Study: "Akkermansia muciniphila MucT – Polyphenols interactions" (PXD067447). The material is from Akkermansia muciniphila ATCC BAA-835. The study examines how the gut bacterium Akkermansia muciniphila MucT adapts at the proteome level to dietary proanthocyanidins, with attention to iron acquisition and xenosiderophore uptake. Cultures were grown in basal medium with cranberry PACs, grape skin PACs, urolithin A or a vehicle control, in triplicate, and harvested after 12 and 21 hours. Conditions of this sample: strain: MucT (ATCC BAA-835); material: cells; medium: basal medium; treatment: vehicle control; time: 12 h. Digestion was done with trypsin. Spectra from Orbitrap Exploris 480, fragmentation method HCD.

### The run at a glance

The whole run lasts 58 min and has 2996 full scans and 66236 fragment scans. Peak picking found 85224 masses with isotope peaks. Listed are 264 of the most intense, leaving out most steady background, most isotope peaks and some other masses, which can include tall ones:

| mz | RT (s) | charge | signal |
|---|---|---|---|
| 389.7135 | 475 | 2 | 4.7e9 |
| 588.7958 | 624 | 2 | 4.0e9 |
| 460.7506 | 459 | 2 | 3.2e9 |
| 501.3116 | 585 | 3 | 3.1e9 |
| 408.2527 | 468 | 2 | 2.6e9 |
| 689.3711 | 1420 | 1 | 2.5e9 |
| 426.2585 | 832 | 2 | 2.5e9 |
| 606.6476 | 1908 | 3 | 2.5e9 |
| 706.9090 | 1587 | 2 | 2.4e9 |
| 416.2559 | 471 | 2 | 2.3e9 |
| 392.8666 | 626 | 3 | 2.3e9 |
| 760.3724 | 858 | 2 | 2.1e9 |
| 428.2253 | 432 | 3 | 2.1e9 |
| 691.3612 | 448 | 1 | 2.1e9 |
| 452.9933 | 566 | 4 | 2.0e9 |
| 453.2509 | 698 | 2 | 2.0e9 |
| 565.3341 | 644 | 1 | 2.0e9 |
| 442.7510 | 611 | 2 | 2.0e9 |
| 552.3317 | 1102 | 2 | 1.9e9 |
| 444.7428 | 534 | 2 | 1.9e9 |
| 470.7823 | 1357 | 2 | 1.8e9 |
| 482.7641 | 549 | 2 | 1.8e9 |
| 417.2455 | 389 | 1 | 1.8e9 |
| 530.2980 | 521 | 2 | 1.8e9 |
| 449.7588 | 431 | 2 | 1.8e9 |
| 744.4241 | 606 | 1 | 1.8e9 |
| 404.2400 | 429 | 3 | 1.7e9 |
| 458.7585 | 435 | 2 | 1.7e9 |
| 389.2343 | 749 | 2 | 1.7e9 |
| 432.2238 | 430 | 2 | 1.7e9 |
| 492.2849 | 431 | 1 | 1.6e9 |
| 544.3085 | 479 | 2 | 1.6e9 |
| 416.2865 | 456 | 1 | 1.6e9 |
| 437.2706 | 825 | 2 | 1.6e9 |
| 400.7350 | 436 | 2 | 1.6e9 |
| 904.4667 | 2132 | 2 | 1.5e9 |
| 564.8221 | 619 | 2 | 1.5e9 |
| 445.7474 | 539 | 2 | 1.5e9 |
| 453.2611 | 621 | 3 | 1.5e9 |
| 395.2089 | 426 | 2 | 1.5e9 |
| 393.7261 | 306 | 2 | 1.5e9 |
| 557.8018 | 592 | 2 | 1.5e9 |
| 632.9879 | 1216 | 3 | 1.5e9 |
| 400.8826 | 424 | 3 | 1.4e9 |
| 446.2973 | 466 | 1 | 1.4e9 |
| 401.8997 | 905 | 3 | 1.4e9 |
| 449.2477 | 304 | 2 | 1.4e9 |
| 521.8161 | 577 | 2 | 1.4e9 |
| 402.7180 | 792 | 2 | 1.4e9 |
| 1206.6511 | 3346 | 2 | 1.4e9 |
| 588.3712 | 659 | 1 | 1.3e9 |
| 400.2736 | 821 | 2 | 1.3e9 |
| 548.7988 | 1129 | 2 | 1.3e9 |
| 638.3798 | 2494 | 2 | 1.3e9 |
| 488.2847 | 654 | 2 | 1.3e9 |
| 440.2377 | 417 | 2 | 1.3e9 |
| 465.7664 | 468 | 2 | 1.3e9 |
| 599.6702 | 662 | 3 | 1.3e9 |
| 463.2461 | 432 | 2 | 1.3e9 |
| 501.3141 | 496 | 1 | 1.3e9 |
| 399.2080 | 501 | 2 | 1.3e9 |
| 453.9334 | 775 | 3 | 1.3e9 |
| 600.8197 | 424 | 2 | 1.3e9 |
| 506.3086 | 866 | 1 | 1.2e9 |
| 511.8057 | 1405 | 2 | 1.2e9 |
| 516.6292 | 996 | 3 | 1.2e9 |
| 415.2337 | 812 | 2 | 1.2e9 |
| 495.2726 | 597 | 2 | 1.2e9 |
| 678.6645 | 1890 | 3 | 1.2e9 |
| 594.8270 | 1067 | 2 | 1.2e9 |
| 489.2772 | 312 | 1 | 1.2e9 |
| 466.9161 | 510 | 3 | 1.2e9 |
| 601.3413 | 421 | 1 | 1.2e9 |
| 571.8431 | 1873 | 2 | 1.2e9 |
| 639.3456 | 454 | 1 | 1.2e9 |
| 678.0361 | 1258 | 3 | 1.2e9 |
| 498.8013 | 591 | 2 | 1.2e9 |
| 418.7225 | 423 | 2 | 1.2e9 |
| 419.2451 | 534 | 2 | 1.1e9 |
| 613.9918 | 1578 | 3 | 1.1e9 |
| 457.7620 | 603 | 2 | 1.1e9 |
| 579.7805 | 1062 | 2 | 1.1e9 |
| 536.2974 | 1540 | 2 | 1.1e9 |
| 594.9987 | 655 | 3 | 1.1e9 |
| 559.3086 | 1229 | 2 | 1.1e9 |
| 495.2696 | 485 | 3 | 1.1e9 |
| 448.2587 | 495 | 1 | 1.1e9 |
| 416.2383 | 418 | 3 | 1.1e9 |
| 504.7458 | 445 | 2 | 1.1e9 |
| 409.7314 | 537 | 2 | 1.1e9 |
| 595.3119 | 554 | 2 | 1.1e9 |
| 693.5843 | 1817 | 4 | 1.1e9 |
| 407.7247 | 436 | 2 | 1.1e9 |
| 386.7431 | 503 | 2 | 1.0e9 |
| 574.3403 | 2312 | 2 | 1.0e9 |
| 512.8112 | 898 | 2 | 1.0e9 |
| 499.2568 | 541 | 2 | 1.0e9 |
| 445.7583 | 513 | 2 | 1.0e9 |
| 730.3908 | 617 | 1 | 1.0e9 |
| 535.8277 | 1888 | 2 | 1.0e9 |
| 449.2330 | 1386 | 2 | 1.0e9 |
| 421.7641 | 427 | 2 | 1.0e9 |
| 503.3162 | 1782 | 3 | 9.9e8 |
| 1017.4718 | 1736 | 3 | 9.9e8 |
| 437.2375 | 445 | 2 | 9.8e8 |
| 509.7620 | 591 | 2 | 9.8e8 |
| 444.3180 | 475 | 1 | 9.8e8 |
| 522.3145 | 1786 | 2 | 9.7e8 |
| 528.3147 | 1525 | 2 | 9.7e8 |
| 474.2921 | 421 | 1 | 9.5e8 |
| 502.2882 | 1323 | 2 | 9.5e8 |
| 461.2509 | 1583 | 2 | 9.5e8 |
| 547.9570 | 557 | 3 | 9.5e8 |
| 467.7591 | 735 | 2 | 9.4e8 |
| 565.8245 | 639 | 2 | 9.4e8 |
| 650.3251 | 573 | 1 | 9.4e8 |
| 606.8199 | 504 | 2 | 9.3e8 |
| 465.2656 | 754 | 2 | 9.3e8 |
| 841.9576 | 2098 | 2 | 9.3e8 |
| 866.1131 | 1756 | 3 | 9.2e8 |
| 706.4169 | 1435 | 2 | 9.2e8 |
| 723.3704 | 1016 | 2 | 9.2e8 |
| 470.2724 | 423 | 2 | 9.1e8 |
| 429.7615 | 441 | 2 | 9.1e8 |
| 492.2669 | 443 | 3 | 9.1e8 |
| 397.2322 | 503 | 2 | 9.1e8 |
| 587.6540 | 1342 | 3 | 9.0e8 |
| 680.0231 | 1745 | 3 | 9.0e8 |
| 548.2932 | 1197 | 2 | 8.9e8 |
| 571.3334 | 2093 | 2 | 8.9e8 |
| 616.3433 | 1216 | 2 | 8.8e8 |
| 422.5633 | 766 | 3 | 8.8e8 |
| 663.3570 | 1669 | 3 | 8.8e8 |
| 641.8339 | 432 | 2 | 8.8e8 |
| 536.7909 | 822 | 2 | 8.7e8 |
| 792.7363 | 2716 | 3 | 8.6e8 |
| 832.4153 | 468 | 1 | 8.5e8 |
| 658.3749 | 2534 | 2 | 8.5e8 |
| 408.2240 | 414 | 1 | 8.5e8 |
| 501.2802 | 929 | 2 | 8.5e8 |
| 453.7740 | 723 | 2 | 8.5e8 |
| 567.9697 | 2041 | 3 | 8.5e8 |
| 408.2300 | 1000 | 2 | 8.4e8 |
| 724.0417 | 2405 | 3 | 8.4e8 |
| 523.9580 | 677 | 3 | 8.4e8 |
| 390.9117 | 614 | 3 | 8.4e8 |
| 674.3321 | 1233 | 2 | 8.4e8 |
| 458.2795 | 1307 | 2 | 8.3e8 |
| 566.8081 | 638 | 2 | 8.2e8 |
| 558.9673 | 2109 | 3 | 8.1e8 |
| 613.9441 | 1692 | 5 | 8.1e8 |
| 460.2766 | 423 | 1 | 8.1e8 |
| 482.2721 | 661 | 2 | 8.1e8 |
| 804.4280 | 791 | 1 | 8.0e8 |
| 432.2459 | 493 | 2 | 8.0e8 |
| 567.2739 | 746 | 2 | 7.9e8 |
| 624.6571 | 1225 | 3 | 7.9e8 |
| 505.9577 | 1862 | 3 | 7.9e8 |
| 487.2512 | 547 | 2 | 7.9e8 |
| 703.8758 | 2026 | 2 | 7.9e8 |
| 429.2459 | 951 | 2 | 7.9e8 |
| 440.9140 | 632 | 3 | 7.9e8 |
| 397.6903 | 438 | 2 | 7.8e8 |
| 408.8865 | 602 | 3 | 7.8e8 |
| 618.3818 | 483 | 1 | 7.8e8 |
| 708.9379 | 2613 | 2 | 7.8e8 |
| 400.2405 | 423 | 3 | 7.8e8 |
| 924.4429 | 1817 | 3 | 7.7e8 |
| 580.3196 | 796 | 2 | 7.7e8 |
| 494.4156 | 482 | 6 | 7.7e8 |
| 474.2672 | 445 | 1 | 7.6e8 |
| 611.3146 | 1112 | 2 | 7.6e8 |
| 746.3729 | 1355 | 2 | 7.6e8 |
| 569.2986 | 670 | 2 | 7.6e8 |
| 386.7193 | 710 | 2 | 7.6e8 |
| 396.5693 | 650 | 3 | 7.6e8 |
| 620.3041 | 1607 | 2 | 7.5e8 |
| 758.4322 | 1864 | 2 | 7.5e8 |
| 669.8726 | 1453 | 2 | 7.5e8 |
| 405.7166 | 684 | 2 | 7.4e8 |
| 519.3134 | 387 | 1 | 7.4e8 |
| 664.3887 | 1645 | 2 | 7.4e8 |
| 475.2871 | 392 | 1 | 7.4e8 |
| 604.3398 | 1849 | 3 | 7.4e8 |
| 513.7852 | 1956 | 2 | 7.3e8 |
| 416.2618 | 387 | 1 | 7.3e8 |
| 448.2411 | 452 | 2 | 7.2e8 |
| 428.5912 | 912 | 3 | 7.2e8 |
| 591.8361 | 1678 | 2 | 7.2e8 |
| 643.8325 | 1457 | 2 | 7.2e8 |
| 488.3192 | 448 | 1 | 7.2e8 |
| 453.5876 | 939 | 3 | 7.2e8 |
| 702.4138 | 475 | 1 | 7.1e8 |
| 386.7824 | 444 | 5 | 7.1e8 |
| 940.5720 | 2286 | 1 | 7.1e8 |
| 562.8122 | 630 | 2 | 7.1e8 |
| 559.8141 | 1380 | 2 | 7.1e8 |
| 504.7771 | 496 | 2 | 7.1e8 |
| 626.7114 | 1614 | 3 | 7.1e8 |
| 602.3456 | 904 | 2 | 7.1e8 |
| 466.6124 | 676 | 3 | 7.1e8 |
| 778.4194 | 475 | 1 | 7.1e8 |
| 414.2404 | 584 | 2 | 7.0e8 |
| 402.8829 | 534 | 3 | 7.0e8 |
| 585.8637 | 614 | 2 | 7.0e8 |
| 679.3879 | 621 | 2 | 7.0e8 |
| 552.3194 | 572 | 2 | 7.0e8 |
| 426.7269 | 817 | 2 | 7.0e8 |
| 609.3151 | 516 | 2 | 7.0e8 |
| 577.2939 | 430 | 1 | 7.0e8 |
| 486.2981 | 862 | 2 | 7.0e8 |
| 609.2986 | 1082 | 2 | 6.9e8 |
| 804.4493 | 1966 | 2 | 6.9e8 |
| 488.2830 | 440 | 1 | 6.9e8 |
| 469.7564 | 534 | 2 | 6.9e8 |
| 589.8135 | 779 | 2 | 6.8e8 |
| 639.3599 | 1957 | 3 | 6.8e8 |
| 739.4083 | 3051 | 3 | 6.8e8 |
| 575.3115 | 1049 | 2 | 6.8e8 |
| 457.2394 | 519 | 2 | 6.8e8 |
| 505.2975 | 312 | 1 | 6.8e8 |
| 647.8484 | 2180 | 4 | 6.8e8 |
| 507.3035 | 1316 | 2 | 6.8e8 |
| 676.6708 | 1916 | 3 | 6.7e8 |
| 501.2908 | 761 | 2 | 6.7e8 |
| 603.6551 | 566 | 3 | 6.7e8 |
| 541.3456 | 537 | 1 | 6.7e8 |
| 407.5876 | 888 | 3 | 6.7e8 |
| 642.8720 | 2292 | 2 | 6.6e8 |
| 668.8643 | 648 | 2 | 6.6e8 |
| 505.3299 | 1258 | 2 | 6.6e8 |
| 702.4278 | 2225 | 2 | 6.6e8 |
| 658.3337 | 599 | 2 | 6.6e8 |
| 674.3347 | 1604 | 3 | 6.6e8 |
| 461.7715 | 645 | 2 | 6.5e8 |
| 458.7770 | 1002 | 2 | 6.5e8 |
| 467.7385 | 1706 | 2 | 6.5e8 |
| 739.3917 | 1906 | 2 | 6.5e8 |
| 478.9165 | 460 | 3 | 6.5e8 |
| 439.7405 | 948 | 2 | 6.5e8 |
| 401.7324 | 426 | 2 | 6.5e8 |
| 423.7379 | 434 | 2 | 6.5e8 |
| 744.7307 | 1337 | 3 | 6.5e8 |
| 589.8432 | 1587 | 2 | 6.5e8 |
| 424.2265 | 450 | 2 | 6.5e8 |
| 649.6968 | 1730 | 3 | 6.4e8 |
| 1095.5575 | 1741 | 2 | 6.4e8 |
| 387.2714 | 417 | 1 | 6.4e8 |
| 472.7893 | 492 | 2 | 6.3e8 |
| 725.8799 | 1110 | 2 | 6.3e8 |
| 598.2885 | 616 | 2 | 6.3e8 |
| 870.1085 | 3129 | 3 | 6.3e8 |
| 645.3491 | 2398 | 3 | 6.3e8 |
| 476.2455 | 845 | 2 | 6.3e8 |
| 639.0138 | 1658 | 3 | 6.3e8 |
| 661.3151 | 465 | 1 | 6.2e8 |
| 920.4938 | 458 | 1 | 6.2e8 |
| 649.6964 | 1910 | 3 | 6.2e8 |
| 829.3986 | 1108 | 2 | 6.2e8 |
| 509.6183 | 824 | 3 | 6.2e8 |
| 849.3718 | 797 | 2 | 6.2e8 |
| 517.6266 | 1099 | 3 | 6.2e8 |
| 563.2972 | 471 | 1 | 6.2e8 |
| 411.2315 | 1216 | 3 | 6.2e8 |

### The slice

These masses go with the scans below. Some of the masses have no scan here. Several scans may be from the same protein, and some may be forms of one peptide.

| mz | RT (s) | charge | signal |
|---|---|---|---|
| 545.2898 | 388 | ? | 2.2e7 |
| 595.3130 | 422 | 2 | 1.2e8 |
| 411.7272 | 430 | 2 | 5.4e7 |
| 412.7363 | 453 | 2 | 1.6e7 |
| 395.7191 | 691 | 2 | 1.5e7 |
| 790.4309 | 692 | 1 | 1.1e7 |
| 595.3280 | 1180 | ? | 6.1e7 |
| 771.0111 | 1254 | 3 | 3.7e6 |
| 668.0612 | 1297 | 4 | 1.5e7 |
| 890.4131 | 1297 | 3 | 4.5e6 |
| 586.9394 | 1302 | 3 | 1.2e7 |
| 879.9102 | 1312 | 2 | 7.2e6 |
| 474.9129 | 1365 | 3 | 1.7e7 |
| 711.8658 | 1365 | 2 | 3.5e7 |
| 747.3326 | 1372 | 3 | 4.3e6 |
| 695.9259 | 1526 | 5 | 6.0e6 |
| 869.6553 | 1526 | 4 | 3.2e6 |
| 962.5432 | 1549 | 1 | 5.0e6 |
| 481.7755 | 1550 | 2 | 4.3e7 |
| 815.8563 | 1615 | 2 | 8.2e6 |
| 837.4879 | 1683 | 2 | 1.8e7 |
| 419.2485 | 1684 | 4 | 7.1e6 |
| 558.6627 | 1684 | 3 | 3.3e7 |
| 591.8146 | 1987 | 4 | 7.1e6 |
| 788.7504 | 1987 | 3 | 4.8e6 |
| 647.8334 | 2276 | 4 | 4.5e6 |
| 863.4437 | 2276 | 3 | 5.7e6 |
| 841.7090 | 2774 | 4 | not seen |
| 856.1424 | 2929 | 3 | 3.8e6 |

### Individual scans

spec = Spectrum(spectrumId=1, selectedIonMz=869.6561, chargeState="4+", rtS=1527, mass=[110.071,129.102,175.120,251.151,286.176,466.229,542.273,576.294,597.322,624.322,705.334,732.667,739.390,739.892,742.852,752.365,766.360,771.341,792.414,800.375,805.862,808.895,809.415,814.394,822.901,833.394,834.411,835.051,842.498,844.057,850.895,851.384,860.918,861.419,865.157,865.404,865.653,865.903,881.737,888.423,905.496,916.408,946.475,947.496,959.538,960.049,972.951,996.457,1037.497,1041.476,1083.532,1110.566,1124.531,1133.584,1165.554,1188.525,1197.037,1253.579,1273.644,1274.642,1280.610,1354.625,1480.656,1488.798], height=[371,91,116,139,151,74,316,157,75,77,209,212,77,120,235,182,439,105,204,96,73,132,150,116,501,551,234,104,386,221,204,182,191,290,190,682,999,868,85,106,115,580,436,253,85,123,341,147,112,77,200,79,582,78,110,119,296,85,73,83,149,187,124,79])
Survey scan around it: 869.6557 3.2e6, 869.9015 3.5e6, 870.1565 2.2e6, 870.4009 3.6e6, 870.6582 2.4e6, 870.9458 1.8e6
Interpretation: MGLYDRAMVKDNHLMTDGNTEHLQEC[Propionamide]INR [fair, 70%]
From: Probable nicotinate-nucleotide pyrophosphorylase [carboxylating] (Amuc_1263, B2URK3), if the peptide is right
Assignments:
  110.071 imm(H)
  175.120 y1
  251.151 int. HL
  542.273 y8++
  576.294 y4
  705.334 y5
  732.667 y18+++
  742.852 y12++
  766.360 b13++
  800.375 y13++
  814.394 b14-NH3++
  822.901 b14++
  833.394 y6
  844.057 b22+++
  850.895 y14++
  865.157 parent-H2O++++
  865.404 parent-NH3++++
  865.653 parent-NH3++++ M+1
  865.903 parent-NH3++++ M+2
  881.737 b23+++
  888.423 b15++
  916.408 y15++
  946.475 y7
  972.951 y16++
  996.457 b17++
  1037.497 b9
  1041.476 y17++
  1083.532 y8
  1188.525 b21-NH3++
  1197.037 b21++
  1280.610 b11

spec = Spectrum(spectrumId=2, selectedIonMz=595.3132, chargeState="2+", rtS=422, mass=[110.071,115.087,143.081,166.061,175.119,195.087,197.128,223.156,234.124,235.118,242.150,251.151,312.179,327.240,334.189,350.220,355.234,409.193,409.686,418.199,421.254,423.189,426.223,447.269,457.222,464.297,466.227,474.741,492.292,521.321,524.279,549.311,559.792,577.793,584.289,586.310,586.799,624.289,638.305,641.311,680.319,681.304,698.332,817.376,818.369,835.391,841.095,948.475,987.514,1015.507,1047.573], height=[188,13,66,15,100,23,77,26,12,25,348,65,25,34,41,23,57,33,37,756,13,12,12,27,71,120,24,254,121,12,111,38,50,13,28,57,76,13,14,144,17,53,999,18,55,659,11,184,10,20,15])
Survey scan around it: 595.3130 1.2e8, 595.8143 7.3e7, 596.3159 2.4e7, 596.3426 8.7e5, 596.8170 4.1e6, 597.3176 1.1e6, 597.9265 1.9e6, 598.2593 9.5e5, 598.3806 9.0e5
Interpretation: AAVLHGGGTNHR [firm, 99%]
From: Probable nicotinate-nucleotide pyrophosphorylase [carboxylating] (Amuc_1263, B2URK3)
Assignments:
  110.071 imm(H)
  115.087 a2
  143.081 b2
  175.119 y1
  195.087 int. HG
  223.156 int. LH-CO
  242.150 b3
  251.151 int. LH
  312.179 y2
  327.240 a4
  350.220 int. VLH
  355.234 b4
  409.193 y3-NH3
  409.686 y8-NH3++
  418.199 y8++
  421.254 int. AVLH
  426.223 y3
  464.297 a5
  466.227 y9-NH3++
  474.741 y9++
  492.292 b5
  521.321 a6
  524.279 y10++
  549.311 b6
  559.792 y11++
  584.289 y5
  586.310 parent-H2O++
  586.799 parent-NH3++
  624.289 y6-NH3
  641.311 y6
  680.319 y7-H2O
  681.304 y7-NH3
  698.332 y7
  817.376 y8-H2O
  818.369 y8-NH3
  835.391 y8
  948.475 y9
  987.514 a11
  1015.507 b11

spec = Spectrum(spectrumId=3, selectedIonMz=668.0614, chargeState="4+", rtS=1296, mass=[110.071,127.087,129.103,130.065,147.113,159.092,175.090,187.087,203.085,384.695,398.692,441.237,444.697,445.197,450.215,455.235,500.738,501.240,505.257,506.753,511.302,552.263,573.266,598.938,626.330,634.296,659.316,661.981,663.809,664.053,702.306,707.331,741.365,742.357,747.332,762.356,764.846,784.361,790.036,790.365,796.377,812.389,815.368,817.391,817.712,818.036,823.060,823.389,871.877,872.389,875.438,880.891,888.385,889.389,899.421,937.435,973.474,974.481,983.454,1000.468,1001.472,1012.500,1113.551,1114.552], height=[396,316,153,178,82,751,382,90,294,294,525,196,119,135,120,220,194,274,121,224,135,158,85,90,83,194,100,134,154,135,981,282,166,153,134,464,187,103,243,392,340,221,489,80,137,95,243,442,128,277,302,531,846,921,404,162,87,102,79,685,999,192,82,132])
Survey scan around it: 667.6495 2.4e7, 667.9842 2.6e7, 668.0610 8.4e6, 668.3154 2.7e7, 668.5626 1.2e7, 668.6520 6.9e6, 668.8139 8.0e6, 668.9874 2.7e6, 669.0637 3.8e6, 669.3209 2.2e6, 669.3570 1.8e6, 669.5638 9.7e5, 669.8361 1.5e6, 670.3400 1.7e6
Interpretation: AMVKDNHLMTDGNTEHLQECINR [firm, 99%]
From: Probable nicotinate-nucleotide pyrophosphorylase [carboxylating] (Amuc_1263, B2URK3)
Assignments:
  110.071 imm(H)
  175.090 a2
  203.085 b2
  398.692 b7++
  455.235 b8++
  505.257 y4
  506.753 y8++
  598.938 b16+++
  634.296 y5
  659.316 b6
  663.809 parent-NH3++++
  707.331 y12++
  747.332 y19+++
  762.356 y6
  764.846 b14++
  790.036 y20+++
  790.365 y20+++ M+1
  796.377 b7
  815.368 y14++
  823.060 y21+++
  823.389 y21+++ M+1
  871.877 y15-H2O++
  875.438 y7
  880.891 y15++
  889.389 b16-NH3++
  937.435 y16++
  1012.500 y8
Apparently also in the isolation window: RGEETEWITSADDHNIK (3+), giving y1 147.113, y4 511.302, b5 573.266, y5 626.330, b6 702.306, y7 812.389, b7 888.385, y8 899.421, y9 1000.468, b8 1001.472, y10 1113.551

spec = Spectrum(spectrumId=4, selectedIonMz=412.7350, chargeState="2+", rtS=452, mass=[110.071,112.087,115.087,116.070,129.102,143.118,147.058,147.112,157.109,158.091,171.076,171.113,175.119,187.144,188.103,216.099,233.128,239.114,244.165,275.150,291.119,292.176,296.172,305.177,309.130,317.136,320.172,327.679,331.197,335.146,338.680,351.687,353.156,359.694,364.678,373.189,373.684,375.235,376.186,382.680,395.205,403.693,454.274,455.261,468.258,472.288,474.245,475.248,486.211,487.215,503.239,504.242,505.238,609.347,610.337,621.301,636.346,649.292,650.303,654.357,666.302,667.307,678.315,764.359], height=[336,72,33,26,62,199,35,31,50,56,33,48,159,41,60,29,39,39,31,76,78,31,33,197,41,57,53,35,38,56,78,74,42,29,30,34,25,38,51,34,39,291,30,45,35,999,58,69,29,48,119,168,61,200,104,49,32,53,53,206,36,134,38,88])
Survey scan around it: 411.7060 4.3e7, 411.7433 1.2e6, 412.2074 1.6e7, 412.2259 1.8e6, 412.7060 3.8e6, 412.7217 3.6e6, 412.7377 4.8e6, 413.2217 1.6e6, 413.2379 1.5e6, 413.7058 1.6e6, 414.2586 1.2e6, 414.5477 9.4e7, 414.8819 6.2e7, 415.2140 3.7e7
Interpretation: AVSVHSPK [firm, 99%]
From: HEAT repeat domain-containing protein (Amuc_0420, B2UNE6)
Assignments:
  110.071 imm(H)
  129.102 y1-H2O
  143.118 a2
  147.112 y1
  171.113 b2
  244.165 y2
  327.679 y6++
  331.197 y3
  468.258 y4
  636.346 y6-H2O
  654.357 y6

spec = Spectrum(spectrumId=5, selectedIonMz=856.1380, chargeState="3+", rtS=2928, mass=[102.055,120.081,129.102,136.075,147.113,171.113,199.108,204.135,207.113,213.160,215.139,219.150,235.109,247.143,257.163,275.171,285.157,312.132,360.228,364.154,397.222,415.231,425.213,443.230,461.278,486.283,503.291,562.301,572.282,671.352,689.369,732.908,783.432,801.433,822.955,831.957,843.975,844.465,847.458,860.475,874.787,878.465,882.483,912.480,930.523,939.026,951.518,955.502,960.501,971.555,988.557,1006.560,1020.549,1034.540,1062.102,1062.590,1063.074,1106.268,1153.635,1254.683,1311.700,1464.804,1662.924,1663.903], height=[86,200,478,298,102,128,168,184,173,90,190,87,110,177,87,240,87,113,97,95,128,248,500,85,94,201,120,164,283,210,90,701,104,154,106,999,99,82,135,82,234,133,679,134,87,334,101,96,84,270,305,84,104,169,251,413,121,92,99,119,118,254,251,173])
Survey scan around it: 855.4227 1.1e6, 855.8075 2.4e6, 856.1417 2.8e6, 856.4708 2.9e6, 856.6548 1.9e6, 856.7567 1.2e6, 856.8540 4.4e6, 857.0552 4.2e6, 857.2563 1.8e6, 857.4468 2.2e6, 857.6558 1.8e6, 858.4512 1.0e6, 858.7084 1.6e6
Interpretation: GTGGGLFVITPTPITFKEFVEVAGK with an M+1 precursor [firm, 99%]
From: HEAT repeat domain-containing protein (Amuc_0420, B2UNE6)
Assignments:
  102.055 imm(E)
  120.081 imm(F)
  129.102 y1-H2O
  147.113 y1
  171.113 int. GL
  199.108 int. TP
  204.135 y2
  213.160 int. VI
  215.139 int. IT
  219.150 int. FV-CO
  247.143 int. FV
  257.163 y3-H2O
  275.171 y3
  285.157 int. GGGL
  312.132 b5-H2O
  360.228 int. LFV
  415.231 a6
  425.213 b6-H2O
  443.230 b6
  461.278 int. FVIT
  503.291 y5
  572.282 b7-H2O
  671.352 b8-H2O
  689.369 b8
  732.908 y13++
  783.432 y14++
  822.955 y15-H2O++
  831.957 y15++
  844.465 b17++
  878.465 y8
  882.483 y16++
  930.523 y17-NH3++
  939.026 y17++
  988.557 y18++
  1006.560 y9
  1062.102 y19++
  1153.635 y10
  1254.683 y11
  1464.804 y13
  1662.924 y15

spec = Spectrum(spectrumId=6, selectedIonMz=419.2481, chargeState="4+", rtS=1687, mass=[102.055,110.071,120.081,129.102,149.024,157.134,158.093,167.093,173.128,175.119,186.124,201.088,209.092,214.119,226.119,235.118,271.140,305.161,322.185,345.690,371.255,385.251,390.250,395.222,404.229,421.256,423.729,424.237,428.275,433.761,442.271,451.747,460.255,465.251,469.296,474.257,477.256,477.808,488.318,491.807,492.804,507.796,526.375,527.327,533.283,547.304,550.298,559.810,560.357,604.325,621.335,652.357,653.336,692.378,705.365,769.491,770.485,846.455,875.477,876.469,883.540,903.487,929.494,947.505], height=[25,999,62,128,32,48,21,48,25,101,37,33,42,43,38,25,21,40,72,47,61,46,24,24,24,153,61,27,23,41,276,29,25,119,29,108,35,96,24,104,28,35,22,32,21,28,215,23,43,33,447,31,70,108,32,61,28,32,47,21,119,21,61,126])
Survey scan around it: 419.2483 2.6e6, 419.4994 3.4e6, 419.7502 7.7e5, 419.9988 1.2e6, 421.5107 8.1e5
Interpretation: KKGVLSGVNVAAEVFR [firm, 99%]
From: Probable nicotinate-nucleotide pyrophosphorylase [carboxylating] (Amuc_1263, B2URK3)
Assignments:
  102.055 imm(E)
  120.081 imm(F)
  129.102 b2++
  158.093 y1-NH3
  175.119 y1
  186.124 int. KG
  201.088 int. AE
  214.119 int. VN
  271.140 int. GVN
  305.161 y2-NH3
  322.185 y2
  385.251 b8++
  404.229 y3-NH3
  421.256 y3
  433.761 b9-NH3++
  442.271 b9++
  491.807 b10++
  526.375 b5
  527.327 b11++
  550.298 y4
  621.335 y5
  692.378 y6
  769.491 b8
  883.540 b9

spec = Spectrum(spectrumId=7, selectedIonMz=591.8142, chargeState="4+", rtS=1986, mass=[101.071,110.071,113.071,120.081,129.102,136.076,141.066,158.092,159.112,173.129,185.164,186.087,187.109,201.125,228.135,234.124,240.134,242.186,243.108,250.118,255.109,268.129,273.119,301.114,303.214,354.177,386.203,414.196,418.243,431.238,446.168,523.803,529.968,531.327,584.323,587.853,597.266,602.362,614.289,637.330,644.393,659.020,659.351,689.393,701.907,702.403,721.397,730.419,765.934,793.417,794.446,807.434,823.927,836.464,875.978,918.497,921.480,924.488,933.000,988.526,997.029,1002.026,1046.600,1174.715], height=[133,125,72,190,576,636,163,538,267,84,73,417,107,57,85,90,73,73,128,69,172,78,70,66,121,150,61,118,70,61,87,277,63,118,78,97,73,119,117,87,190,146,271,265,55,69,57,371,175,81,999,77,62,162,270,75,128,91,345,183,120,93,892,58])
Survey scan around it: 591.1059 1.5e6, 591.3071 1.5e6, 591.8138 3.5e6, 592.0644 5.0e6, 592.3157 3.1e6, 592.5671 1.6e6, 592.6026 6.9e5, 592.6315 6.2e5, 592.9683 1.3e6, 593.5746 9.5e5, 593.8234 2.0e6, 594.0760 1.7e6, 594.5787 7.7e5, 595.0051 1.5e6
Interpretation: NASVQNYGAGDLKPLFSAIDRK [firm, 99%]
From: HEAT repeat domain-containing protein (Amuc_0420, B2UNE6)
Assignments:
  101.071 imm(Q)
  120.081 imm(F)
  129.102 y1-H2O
  136.076 imm(Y)
  158.092 a2
  159.112 int. SV-CO
  186.087 b2
  187.109 int. SV
  228.135 int. VQ
  242.186 int. LK
  243.108 int. QN
  255.109 b3-H2O
  273.119 b3
  301.114 int. GAGD
  303.214 y2
  354.177 b4-H2O
  386.203 int. ASVQ
  418.243 y3
  523.803 y9++
  529.968 y15+++
  531.327 y4
  584.323 y16+++
  587.853 y10++
  597.266 b6-NH3
  602.362 y5
  614.289 b6
  644.393 y11++
  689.393 y6
  701.907 y12++
  702.403 y12++ M+1
  730.419 y13++
  765.934 y14++
  794.446 y15++
  836.464 y7
  875.978 y16++
  924.488 y17-NH3++
  933.000 y17++
  997.029 y18++
  1046.600 y9

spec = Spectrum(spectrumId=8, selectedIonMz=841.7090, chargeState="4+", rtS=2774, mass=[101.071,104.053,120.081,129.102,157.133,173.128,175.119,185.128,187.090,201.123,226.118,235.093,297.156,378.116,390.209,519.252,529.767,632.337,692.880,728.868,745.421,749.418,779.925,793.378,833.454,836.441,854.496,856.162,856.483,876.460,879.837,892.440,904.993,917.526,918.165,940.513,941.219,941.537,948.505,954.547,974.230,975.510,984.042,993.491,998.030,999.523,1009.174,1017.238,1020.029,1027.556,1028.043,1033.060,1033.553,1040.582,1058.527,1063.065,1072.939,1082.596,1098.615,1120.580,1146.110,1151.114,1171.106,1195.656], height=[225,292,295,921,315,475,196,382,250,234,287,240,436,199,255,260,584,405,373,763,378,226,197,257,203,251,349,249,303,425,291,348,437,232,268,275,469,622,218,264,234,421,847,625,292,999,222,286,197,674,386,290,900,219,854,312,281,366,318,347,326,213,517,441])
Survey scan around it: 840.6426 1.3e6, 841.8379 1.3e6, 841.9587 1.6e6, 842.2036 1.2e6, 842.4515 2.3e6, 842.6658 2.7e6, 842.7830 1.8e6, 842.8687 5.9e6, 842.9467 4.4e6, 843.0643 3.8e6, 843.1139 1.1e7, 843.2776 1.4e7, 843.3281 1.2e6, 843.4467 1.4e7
Interpretation: KVDPTLKVEVYLHDGEAVAPGAVVMLIEGSAR [good, 90%]
From: Probable nicotinate-nucleotide pyrophosphorylase [carboxylating] (Amuc_1263, B2URK3)
Assignments:
  104.053 imm(M)
  175.119 y1
  390.209 y4
  519.252 y5
  632.337 y6
  745.421 y7
  876.460 y8
  1033.060 b19++

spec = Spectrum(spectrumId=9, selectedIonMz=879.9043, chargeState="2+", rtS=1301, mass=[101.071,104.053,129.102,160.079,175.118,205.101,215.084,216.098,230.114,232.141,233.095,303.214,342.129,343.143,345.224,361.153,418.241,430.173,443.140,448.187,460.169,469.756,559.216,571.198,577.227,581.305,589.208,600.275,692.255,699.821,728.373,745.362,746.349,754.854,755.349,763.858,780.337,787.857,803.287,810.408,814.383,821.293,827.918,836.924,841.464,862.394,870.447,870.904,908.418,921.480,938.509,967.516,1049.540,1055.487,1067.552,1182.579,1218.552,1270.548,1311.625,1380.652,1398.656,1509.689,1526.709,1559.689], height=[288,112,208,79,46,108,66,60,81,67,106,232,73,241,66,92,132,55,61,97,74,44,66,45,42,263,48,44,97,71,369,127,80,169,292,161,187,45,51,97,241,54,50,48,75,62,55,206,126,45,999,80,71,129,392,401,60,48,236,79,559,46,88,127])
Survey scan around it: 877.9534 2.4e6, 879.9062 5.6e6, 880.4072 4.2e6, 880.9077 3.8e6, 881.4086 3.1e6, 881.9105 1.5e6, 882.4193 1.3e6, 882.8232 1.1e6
Interpretation: MTQSEDEPIFYDRK [firm, 99%]
From: HEAT repeat domain-containing protein (Amuc_0420, B2UNE6)
Assignments:
  101.071 imm(Q)
  104.053 imm(M)
  129.102 y1-H2O
  205.101 a2
  215.084 b2-H2O
  216.098 int. QS
  230.114 int. TQ
  233.095 b2
  303.214 y2
  342.129 int. DEP
  343.143 b3-H2O
  361.153 b3
  418.241 y3
  430.173 b4-H2O
  448.187 b4
  460.169 int. QSED
  469.756 y7++
  559.216 b5-H2O
  577.227 b5
  581.305 y4
  692.255 b6
  728.373 y5
  754.854 y12-H2O++
  755.349 y12-NH3++
  763.858 y12++
  803.287 b7-H2O
  814.383 y13++
  821.293 b7
  841.464 y6
  870.904 parent-H2O++
  921.480 y7-NH3
  938.509 y7
  1049.540 y8-H2O
  1067.552 y8
  1182.579 y9
  1311.625 y10
  1380.652 y11-H2O
  1398.656 y11
  1509.689 y12-NH3
  1526.709 y12

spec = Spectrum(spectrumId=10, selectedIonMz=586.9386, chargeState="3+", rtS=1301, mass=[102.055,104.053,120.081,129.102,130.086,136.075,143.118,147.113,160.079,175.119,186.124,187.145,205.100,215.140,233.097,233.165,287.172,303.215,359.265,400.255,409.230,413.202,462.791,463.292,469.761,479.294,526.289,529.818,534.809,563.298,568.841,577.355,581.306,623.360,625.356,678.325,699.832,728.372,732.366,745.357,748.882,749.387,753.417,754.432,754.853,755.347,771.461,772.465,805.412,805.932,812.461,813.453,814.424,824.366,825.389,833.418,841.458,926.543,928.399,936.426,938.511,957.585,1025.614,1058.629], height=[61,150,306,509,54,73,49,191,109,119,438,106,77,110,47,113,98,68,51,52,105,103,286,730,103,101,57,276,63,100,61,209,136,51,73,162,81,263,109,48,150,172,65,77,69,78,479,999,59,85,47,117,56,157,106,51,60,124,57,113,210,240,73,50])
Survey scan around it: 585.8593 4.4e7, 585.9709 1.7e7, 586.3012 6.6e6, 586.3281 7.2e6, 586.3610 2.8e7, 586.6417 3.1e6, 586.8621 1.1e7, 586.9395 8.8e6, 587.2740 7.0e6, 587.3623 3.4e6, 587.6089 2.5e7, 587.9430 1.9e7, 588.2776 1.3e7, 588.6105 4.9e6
Same neutral mass as scan 9, in a different charge state and at about the same time. The peaks in common include that scan's b2, y2, y4, y5, y6, y7 and y7++.
Interpretation: MTQSEDEPIFYDRK [firm, 99%]
From: HEAT repeat domain-containing protein (Amuc_0420, B2UNE6)
Assignments:
  102.055 imm(E)
  104.053 imm(M)
  120.081 imm(F)
  129.102 y1-H2O
  130.086 y1-NH3
  136.075 imm(Y)
  147.113 y1
  205.100 a2
  233.097 b2
  303.215 y2
  469.761 y7++
  563.298 y4-H2O
  581.306 y4
  699.832 y11++
  728.372 y5
  754.853 y12-H2O++
  755.347 y12-NH3++
  841.458 y6
  938.511 y7
Apparently also in the isolation window: IYRPSDTCFDEMKR (3+), giving y1 175.119, y5 678.325, b6 732.366, y6 825.389, b7 833.418, y7 928.399, b8 936.426

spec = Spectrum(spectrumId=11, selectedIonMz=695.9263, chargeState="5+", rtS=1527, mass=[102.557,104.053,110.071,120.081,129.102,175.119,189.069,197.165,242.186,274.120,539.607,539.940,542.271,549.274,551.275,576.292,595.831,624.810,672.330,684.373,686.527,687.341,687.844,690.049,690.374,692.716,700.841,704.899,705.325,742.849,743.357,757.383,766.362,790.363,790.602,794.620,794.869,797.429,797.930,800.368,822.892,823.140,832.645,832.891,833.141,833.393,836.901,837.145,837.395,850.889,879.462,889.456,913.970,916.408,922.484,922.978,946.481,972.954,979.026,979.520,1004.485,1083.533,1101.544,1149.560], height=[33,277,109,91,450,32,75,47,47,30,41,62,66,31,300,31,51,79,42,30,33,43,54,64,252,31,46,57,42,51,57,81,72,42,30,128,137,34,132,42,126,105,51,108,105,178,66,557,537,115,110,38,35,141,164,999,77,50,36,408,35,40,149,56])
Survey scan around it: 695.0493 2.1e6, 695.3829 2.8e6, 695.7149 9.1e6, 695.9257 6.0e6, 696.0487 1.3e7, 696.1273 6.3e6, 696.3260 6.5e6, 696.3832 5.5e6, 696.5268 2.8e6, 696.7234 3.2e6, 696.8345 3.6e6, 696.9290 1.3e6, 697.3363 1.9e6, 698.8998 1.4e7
Interpretation: MGLYDRAMVKDNHLMTDGNTEHLQEC[Propionamide]INR [tentative, 40%]
From: Probable nicotinate-nucleotide pyrophosphorylase [carboxylating] (Amuc_1263, B2URK3), if the peptide is right
Assignments:
  104.053 imm(M)
  110.071 imm(H)
  175.119 y1
  189.069 b2
  542.271 y8++
  576.292 y4
  705.325 y5
  742.849 y12++
  743.357 y12++ M+1
  766.362 b13++
  790.363 b7-NH3
  800.368 y13++
  822.892 b14++
  833.393 y6
  850.889 y14++
  916.408 y15++
  946.481 y7
  972.954 y16++
  1083.533 y8

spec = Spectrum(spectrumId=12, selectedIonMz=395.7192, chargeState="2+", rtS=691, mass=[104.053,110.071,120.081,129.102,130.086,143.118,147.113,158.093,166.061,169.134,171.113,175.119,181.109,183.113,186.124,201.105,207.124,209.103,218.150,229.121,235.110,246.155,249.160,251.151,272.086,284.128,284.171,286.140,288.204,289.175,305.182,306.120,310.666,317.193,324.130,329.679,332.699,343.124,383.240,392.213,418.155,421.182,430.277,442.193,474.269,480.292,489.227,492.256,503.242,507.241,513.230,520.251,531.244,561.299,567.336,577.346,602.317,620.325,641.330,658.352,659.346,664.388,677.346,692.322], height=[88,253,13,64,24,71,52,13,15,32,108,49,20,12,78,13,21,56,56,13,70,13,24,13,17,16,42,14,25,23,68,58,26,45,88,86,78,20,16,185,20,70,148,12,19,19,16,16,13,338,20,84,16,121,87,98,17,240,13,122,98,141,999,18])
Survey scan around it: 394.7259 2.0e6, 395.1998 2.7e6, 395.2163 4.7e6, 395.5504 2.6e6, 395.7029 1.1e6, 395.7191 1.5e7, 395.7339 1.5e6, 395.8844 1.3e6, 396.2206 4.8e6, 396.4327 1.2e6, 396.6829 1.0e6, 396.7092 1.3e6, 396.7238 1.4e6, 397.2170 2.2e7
Interpretation: LGIDSSAK [firm, 99%]
From: HEAT repeat domain-containing protein (Amuc_0420, B2UNE6)
Assignments:
  129.102 y1-H2O
  130.086 y1-NH3
  143.118 a2
  147.113 y1
  171.113 b2
  218.150 y2
  286.140 int. GID
  305.182 y3
  310.666 y6++
  392.213 y4
  489.227 y5-H2O
  507.241 y5
  602.317 y6-H2O
  620.325 y6
  677.346 y7
Apparently also in the isolation window: HADPVPHLAAR (3+), giving y1 175.119, b2 209.103, y2 246.155, y3 317.193, b3 324.130, b4 421.182, y4 430.277, b5 520.251, y5 567.336, y6 664.388

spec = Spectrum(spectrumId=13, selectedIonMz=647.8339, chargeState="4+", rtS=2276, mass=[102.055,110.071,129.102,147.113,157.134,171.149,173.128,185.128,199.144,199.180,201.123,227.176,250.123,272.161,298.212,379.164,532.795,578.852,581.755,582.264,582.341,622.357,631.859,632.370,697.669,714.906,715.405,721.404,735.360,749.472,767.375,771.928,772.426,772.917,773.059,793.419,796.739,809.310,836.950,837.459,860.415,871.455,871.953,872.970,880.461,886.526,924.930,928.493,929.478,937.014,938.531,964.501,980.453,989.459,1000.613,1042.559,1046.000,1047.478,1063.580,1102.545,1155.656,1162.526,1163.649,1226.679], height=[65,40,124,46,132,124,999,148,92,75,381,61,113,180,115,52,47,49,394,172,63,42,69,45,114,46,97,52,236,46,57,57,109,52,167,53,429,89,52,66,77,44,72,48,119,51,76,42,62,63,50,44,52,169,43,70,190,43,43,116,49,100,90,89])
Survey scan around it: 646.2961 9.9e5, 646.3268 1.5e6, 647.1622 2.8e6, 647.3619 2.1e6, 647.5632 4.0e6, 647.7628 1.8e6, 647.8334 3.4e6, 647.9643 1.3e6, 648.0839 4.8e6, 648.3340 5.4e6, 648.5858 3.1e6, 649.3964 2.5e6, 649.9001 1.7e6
Interpretation: SLALLLEEWKKDPQKWEDECK [firm, 99%]
From: HEAT repeat domain-containing protein (Amuc_0420, B2UNE6)
Assignments:
  102.055 imm(E)
  129.102 y1-H2O
  147.113 y1
  157.134 int. LA-CO
  173.128 a2
  185.128 int. LA
  199.180 int. LL-CO
  201.123 b2
  227.176 int. LL
  250.123 y2
  272.161 b3
  298.212 int. LAL
  379.164 y3
  581.755 y9++
  697.669 y16+++
  735.360 y17+++
  767.375 y12++
  773.059 y18+++
  796.739 y19+++
  809.310 y6
  860.415 y13++
  924.930 y14++
  980.453 y15-H2O++
  989.459 y15++
  1046.000 y16++
  1102.545 y17++
  1162.526 y9

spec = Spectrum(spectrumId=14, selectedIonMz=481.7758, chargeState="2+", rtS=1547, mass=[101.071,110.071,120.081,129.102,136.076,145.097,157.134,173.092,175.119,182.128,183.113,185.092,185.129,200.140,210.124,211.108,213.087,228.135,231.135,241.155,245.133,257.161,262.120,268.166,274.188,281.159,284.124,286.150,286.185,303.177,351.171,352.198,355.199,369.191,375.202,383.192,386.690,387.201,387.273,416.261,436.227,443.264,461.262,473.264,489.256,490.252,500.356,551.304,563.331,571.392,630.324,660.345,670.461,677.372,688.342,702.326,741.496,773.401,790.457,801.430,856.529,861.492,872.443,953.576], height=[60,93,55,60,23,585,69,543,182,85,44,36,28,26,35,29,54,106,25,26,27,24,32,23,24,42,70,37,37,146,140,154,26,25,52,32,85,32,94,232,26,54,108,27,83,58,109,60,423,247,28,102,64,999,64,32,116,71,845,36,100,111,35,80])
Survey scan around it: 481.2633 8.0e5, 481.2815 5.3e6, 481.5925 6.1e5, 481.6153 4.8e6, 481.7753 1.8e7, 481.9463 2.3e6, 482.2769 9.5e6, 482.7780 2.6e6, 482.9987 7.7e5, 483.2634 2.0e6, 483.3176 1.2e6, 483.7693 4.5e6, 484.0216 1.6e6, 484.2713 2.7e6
Interpretation: TALNFIQR [firm, 99%]
From: Probable nicotinate-nucleotide pyrophosphorylase [carboxylating] (Amuc_1263, B2URK3)
Assignments:
  101.071 imm(Q)
  120.081 imm(F)
  145.097 a2
  157.134 int. AL-CO
  173.092 b2
  175.119 y1
  185.129 int. AL
  200.140 int. LN-CO
  228.135 int. LN
  262.120 int. NF
  268.166 b3-H2O
  286.150 y2-NH3
  303.177 y2
  375.202 int. LNF
  383.192 b4-NH3
  416.261 y3
  473.264 parent-NH3++
  563.331 y4
  660.345 y5-NH3
  677.372 y5
  790.457 y6
  861.492 y7

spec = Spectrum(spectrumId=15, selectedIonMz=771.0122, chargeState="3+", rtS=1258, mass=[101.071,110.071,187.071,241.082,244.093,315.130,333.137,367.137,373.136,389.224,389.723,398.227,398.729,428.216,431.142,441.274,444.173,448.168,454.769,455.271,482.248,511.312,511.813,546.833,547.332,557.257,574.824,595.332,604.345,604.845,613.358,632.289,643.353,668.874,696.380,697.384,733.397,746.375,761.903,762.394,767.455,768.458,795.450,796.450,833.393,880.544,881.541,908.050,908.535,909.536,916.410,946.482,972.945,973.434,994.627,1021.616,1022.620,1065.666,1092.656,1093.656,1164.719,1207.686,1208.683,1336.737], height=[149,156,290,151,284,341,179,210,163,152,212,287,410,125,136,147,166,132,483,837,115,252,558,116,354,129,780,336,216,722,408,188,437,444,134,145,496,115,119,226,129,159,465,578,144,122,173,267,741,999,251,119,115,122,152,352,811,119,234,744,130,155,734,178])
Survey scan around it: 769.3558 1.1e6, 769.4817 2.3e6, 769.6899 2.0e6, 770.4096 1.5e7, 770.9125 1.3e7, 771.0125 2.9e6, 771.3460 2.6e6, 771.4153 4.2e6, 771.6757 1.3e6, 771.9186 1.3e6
Interpretation: DNHLMTDGNTEHLQEC[Propionamide]INR [speculative, 35%]
From: Probable nicotinate-nucleotide pyrophosphorylase [carboxylating] (Amuc_1263, B2URK3), if the peptide is right
Assignments:
  101.071 imm(Q)
  110.071 imm(H)
  367.137 b3
  833.393 y6
  916.410 y15++
  946.482 y7
  972.945 y16++

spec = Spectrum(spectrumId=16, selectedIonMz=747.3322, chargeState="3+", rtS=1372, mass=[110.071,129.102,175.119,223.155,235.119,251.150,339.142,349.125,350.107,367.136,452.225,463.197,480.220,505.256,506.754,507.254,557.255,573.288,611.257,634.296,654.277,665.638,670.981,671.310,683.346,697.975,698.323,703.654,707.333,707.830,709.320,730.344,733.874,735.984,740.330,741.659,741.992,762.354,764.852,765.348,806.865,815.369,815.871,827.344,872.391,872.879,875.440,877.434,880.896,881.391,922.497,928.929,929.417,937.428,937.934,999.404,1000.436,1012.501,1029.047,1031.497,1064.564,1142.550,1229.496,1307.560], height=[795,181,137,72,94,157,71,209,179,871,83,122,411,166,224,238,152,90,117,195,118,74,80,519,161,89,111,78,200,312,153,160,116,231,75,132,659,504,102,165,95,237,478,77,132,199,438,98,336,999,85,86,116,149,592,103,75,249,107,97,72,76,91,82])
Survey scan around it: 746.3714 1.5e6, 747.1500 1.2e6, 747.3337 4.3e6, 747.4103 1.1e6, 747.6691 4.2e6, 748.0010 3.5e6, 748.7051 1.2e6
Compared with scan 3, the neutral mass is about 429.24 Da lighter. Recurring here: that scan's y6, y7, y8, y8++, y12++, y14++, y15++ and y16++. Moved by the same mass: scan 3's b7 to 367.136 (b3 here).
Interpretation: DNHLMTDGNTEHLQECINR [firm, 99%]
From: Probable nicotinate-nucleotide pyrophosphorylase [carboxylating] (Amuc_1263, B2URK3)
Assignments:
  110.071 imm(H)
  175.119 y1
  223.155 int. HL-CO
  251.150 int. HL
  339.142 a3
  349.125 b3-H2O
  350.107 b3-NH3
  367.136 b3
  452.225 a4
  463.197 b4-NH3
  480.220 b4
  505.256 y4
  506.754 y8++
  507.254 y8++ M+1
  611.257 b5
  634.296 y5
  698.323 y12-H2O++
  707.333 y12++
  707.830 y12++ M+1
  741.659 parent-NH3+++
  762.354 y6
  764.852 y13++
  765.348 y13++ M+1
  806.865 y14-NH3++
  815.369 y14++
  827.344 b7
  875.440 y7
  880.896 y15++
  928.929 y16-NH3++
  937.428 y16++
  1012.501 y8

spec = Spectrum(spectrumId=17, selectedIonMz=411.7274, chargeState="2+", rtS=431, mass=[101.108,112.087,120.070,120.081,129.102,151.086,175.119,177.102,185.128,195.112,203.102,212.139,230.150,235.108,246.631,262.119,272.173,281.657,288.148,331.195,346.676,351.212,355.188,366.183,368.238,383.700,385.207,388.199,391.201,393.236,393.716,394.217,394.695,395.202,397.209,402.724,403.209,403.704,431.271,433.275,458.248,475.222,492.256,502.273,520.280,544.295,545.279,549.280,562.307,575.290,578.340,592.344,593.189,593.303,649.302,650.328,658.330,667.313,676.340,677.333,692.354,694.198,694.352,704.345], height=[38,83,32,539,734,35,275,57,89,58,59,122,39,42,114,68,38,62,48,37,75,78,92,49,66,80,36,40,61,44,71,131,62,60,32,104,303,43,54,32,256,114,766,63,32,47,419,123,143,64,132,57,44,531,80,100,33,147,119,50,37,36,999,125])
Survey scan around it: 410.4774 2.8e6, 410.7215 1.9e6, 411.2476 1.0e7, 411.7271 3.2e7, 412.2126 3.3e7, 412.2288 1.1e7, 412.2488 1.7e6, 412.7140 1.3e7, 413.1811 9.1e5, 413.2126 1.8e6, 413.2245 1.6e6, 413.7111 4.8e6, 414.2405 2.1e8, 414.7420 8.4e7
Interpretation: KTTPGYR [firm, 99%]
From: Probable nicotinate-nucleotide pyrophosphorylase [carboxylating] (Amuc_1263, B2URK3)
Assignments:
  101.108 a1
  112.087 imm(R-NH3)
  175.119 y1
  203.102 int. TT
  212.139 b2-H2O
  230.150 b2
  246.631 y4++
  288.148 y5-H2O++
  331.195 b3
  395.202 y3
  402.724 parent-H2O++
  403.209 parent-NH3++
  492.256 y4
  575.290 y5-H2O
  593.303 y5
  676.340 y6-H2O
  694.352 y6

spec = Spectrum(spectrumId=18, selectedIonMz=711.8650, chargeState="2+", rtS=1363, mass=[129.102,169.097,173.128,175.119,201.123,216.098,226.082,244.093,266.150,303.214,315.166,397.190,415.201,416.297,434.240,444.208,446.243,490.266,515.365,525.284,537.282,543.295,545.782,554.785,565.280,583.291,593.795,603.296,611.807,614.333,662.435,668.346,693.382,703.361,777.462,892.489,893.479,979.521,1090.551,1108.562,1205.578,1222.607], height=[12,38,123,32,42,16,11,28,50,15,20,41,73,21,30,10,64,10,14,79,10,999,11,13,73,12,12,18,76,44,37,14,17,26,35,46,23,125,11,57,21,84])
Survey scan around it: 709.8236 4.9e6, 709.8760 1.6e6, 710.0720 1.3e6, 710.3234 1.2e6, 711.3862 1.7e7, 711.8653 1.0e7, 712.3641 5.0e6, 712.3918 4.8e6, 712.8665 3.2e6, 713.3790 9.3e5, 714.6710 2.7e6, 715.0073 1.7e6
Interpretation: SLNESDDFVLKR [firm, 99%]
From: HEAT repeat domain-containing protein (Amuc_0420, B2UNE6)
Assignments:
  173.128 a2
  175.119 y1
  201.123 b2
  303.214 y2
  315.166 b3
  416.297 y3
  444.208 b4
  490.266 y8++
  515.365 y4
  545.782 y9-H2O++
  554.785 y9++
  603.296 y10-NH3++
  611.807 y10++
  662.435 y5
  668.346 y11++
  777.462 y6
  892.489 y7
  979.521 y8
  1090.551 y9-H2O
  1108.562 y9
  1205.578 y10-NH3
  1222.607 y10

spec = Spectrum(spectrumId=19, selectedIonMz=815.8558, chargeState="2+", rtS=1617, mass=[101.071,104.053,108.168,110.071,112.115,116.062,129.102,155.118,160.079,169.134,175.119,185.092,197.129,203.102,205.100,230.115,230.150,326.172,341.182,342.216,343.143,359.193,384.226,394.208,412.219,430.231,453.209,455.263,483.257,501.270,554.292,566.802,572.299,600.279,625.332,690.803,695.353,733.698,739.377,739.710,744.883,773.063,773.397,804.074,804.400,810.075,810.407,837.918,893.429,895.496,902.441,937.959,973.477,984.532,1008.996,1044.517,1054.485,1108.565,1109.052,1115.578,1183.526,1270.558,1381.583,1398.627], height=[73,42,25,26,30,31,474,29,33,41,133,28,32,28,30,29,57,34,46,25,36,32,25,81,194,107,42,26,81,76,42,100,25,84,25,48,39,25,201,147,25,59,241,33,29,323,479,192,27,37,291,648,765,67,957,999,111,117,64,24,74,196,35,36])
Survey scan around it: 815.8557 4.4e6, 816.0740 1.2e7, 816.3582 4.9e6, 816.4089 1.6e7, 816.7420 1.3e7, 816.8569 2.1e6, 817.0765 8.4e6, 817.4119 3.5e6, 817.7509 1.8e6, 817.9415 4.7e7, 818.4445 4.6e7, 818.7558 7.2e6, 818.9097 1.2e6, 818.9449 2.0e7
Relative to scan 10, the neutral mass is about 128.10 Da lighter. Moved by the same mass: scan 10's y2 to 175.119 (y1 here), y4 to 453.209 (y3 here), y5 to 600.279 (y4 here), y7 to 810.407 (y6 here).
Interpretation: MTQSEDEPIFYDR [firm, 99%]
From: HEAT repeat domain-containing protein (Amuc_0420, B2UNE6)
Assignments:
  101.071 imm(Q)
  104.053 imm(M)
  175.119 y1
  205.100 a2
  343.143 b3-H2O
  453.209 y3
  600.279 y4
  690.803 y11-H2O++
  695.353 y5-H2O
  810.407 y6
  1054.485 y8
  1183.526 y9
  1270.558 y10
  1381.583 y11-NH3
  1398.627 y11

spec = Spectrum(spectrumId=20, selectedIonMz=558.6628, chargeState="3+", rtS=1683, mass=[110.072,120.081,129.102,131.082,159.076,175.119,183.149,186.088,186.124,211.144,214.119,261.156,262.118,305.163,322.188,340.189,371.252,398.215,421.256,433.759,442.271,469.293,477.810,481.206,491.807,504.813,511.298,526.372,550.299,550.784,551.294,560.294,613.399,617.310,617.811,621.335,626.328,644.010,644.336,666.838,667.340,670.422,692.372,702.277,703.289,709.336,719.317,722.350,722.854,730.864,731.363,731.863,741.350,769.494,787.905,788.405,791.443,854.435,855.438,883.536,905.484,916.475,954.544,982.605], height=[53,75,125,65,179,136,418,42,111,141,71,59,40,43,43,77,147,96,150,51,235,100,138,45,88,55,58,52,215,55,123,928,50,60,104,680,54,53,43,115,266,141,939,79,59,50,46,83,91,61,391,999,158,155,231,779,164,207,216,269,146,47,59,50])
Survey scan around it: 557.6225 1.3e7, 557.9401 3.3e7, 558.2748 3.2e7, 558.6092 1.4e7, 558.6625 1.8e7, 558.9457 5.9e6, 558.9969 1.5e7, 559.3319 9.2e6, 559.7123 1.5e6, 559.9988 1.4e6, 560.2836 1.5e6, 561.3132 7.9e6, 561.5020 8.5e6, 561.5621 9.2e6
The same neutral mass as scan 6, in a different charge state and at about the same time. Recurring here: scan 6's b9++, b10++, y1, y2, y3, y4, y5 and y6.
Interpretation: KKGVLSGVNVAAEVFR [firm, 99%]
From: Probable nicotinate-nucleotide pyrophosphorylase [carboxylating] (Amuc_1263, B2URK3)
Assignments:
  120.081 imm(F)
  129.102 b2++
  175.119 y1
  305.163 y2-NH3
  322.188 y2
  421.256 y3
  433.759 b9-NH3++
  442.271 b9++
  491.807 b10++
  526.372 b5
  550.299 y4
  613.399 b6
  621.335 y5
  670.422 b7
  692.372 y6
  769.494 b8
  791.443 y7
  883.536 b9
  905.484 y8
  982.605 b10
Apparently also in the isolation window: TGANFNNVLDDIHNK (3+), giving b2 159.076, y2 261.156, y3 398.215, y4 511.298, y5 626.328, y6 741.350, y7 854.435

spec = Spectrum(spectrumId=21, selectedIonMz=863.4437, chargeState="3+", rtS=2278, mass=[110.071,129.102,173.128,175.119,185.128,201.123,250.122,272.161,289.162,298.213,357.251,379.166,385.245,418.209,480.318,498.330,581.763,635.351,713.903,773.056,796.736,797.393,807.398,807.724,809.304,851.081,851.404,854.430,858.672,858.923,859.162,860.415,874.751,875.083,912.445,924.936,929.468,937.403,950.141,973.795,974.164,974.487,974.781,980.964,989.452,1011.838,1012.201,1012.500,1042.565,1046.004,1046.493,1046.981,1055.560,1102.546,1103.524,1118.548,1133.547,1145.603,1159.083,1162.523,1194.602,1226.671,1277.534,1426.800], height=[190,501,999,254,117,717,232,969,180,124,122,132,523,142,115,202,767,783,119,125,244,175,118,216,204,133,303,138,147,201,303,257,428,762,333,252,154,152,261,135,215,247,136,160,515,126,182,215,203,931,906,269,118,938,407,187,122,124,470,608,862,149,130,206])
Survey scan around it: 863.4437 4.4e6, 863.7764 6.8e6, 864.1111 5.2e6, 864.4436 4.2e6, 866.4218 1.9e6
Same neutral mass as scan 13, in a different charge state and at about the same time. Shared peaks include scan 13's y9++, y13++, y14++, y15++, y16++, y17++, y18+++ and y19+++.
Interpretation: SLALLLEEWKKDPQKWEDECK [firm, 99%]
From: HEAT repeat domain-containing protein (Amuc_0420, B2UNE6)
Assignments:
  129.102 y1-H2O
  173.128 a2
  185.128 int. LA
  201.123 b2
  250.122 y2
  272.161 b3
  298.213 int. LAL
  357.251 a4
  379.166 y3
  385.245 b4
  480.318 b5-H2O
  498.330 b5
  581.763 y9++
  713.903 b12++
  773.056 y18+++
  796.736 y19+++
  851.404 y13-H2O++
  860.415 y13++
  924.936 y14++
  937.403 y7
  989.452 y15++
  1046.004 y16++
  1102.546 y17++
  1159.083 y18++
  1162.523 y9
  1194.602 y19++
  1426.800 b12

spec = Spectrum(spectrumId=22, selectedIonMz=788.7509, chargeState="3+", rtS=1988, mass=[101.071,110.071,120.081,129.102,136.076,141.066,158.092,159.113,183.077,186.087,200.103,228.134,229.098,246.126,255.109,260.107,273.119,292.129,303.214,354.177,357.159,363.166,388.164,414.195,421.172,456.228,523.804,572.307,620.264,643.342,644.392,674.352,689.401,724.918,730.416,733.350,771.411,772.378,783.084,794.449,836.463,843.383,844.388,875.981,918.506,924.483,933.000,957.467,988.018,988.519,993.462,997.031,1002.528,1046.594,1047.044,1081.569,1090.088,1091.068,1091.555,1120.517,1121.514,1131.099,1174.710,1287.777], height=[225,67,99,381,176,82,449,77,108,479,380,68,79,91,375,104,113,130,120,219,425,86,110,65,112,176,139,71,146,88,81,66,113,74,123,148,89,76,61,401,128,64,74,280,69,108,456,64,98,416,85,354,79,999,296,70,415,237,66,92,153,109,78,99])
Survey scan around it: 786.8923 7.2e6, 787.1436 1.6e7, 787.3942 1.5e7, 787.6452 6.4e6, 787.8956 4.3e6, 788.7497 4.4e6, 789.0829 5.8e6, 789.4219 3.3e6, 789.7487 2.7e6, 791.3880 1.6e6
The same neutral mass as scan 7, in a different charge state and at about the same time. Recurring here: that scan's y9, y9++, y11++, y13++, y15++, y16++, y17++ and y18++.
Interpretation: NASVQNYGAGDLKPLFSAIDRK [firm, 99%]
From: HEAT repeat domain-containing protein (Amuc_0420, B2UNE6)
Assignments:
  101.071 imm(Q)
  120.081 imm(F)
  129.102 y1-H2O
  136.076 imm(Y)
  158.092 a2
  186.087 b2
  228.134 int. VQ
  255.109 b3-H2O
  273.119 b3
  292.129 int. YGA
  303.214 y2
  354.177 b4-H2O
  523.804 y9++
  644.392 y11++
  689.401 y6
  730.416 y13++
  783.084 parent-NH3+++
  794.449 y15++
  836.463 y7
  875.981 y16++
  924.483 y17-NH3++
  933.000 y17++
  988.018 y18-H2O++
  988.519 y18-NH3++
  997.031 y18++
  1046.594 y9
  1081.569 y20-NH3++
  1090.088 y20++
  1174.710 y10
  1287.777 y11

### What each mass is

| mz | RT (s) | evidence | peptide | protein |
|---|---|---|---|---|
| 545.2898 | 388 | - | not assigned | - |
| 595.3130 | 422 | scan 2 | AAVLHGGGTNHR | Probable nicotinate-nucleotide pyrophosphorylase [carboxylating] (B2URK3) |
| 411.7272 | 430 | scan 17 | KTTPGYR | Probable nicotinate-nucleotide pyrophosphorylase [carboxylating] (B2URK3) |
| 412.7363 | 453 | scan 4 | AVSVHSPK | HEAT repeat domain-containing protein (B2UNE6) |
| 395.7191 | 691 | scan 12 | LGIDSSAK | HEAT repeat domain-containing protein (B2UNE6) |
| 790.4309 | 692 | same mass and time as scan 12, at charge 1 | LGIDSSAK | HEAT repeat domain-containing protein (B2UNE6) |
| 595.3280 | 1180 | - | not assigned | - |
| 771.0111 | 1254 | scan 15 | DNHLMTDGNTEHLQEC[Propionamide]INR (only a guess) | Probable nicotinate-nucleotide pyrophosphorylase [carboxylating] (B2URK3), if the peptide is right |
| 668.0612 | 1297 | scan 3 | AMVKDNHLMTDGNTEHLQECINR | Probable nicotinate-nucleotide pyrophosphorylase [carboxylating] (B2URK3) |
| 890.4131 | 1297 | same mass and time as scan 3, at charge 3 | AMVKDNHLMTDGNTEHLQECINR | Probable nicotinate-nucleotide pyrophosphorylase [carboxylating] (B2URK3) |
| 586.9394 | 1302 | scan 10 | MTQSEDEPIFYDRK | HEAT repeat domain-containing protein (B2UNE6) |
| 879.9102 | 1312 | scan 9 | MTQSEDEPIFYDRK | HEAT repeat domain-containing protein (B2UNE6) |
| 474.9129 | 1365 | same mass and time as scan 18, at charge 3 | SLNESDDFVLKR | HEAT repeat domain-containing protein (B2UNE6) |
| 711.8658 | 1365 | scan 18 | SLNESDDFVLKR | HEAT repeat domain-containing protein (B2UNE6) |
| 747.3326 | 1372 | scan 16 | DNHLMTDGNTEHLQECINR | Probable nicotinate-nucleotide pyrophosphorylase [carboxylating] (B2URK3) |
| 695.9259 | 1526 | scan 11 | MGLYDRAMVKDNHLMTDGNTEHLQEC[Propionamide]INR (only a guess) | Probable nicotinate-nucleotide pyrophosphorylase [carboxylating] (B2URK3), if the peptide is right |
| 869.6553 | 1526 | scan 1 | MGLYDRAMVKDNHLMTDGNTEHLQEC[Propionamide]INR (uncertain) | Probable nicotinate-nucleotide pyrophosphorylase [carboxylating] (B2URK3), if the peptide is right |
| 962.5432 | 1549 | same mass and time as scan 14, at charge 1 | TALNFIQR | Probable nicotinate-nucleotide pyrophosphorylase [carboxylating] (B2URK3) |
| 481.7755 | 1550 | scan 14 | TALNFIQR | Probable nicotinate-nucleotide pyrophosphorylase [carboxylating] (B2URK3) |
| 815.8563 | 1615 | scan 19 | MTQSEDEPIFYDR | HEAT repeat domain-containing protein (B2UNE6) |
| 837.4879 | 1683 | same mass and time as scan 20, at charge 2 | KKGVLSGVNVAAEVFR | Probable nicotinate-nucleotide pyrophosphorylase [carboxylating] (B2URK3) |
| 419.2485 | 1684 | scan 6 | KKGVLSGVNVAAEVFR | Probable nicotinate-nucleotide pyrophosphorylase [carboxylating] (B2URK3) |
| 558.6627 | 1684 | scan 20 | KKGVLSGVNVAAEVFR | Probable nicotinate-nucleotide pyrophosphorylase [carboxylating] (B2URK3) |
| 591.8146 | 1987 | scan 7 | NASVQNYGAGDLKPLFSAIDRK | HEAT repeat domain-containing protein (B2UNE6) |
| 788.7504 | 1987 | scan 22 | NASVQNYGAGDLKPLFSAIDRK | HEAT repeat domain-containing protein (B2UNE6) |
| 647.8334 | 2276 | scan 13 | SLALLLEEWKKDPQKWEDECK | HEAT repeat domain-containing protein (B2UNE6) |
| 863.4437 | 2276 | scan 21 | SLALLLEEWKKDPQKWEDECK | HEAT repeat domain-containing protein (B2UNE6) |
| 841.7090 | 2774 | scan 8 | KVDPTLKVEVYLHDGEAVAPGAVVMLIEGSAR | Probable nicotinate-nucleotide pyrophosphorylase [carboxylating] (B2URK3) |
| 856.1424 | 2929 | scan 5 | GTGGGLFVITPTPITFKEFVEVAGK with an M+1 precursor | HEAT repeat domain-containing protein (B2UNE6) |

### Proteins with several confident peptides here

- Scans 2, 3, 6, 8, 14, 16, 17 and 20: 7 peptides of Probable nicotinate-nucleotide pyrophosphorylase [carboxylating] (Amuc_1263, B2URK3). These scans cover residues 47-94, 102-109, 136-142, 147-158 and 165-187 of its 287 residues. Scans 1, 11 and 15 may belong here too.
- Scans 4, 5, 7, 9, 10, 12, 13, 18, 19, 21 and 22: 8 peptides of HEAT repeat domain-containing protein (Amuc_0420, B2UNE6). These scans cover residues 30-37, 174-195, 223-261, 407-427, 440-451 and 495-502 of its 505 residues.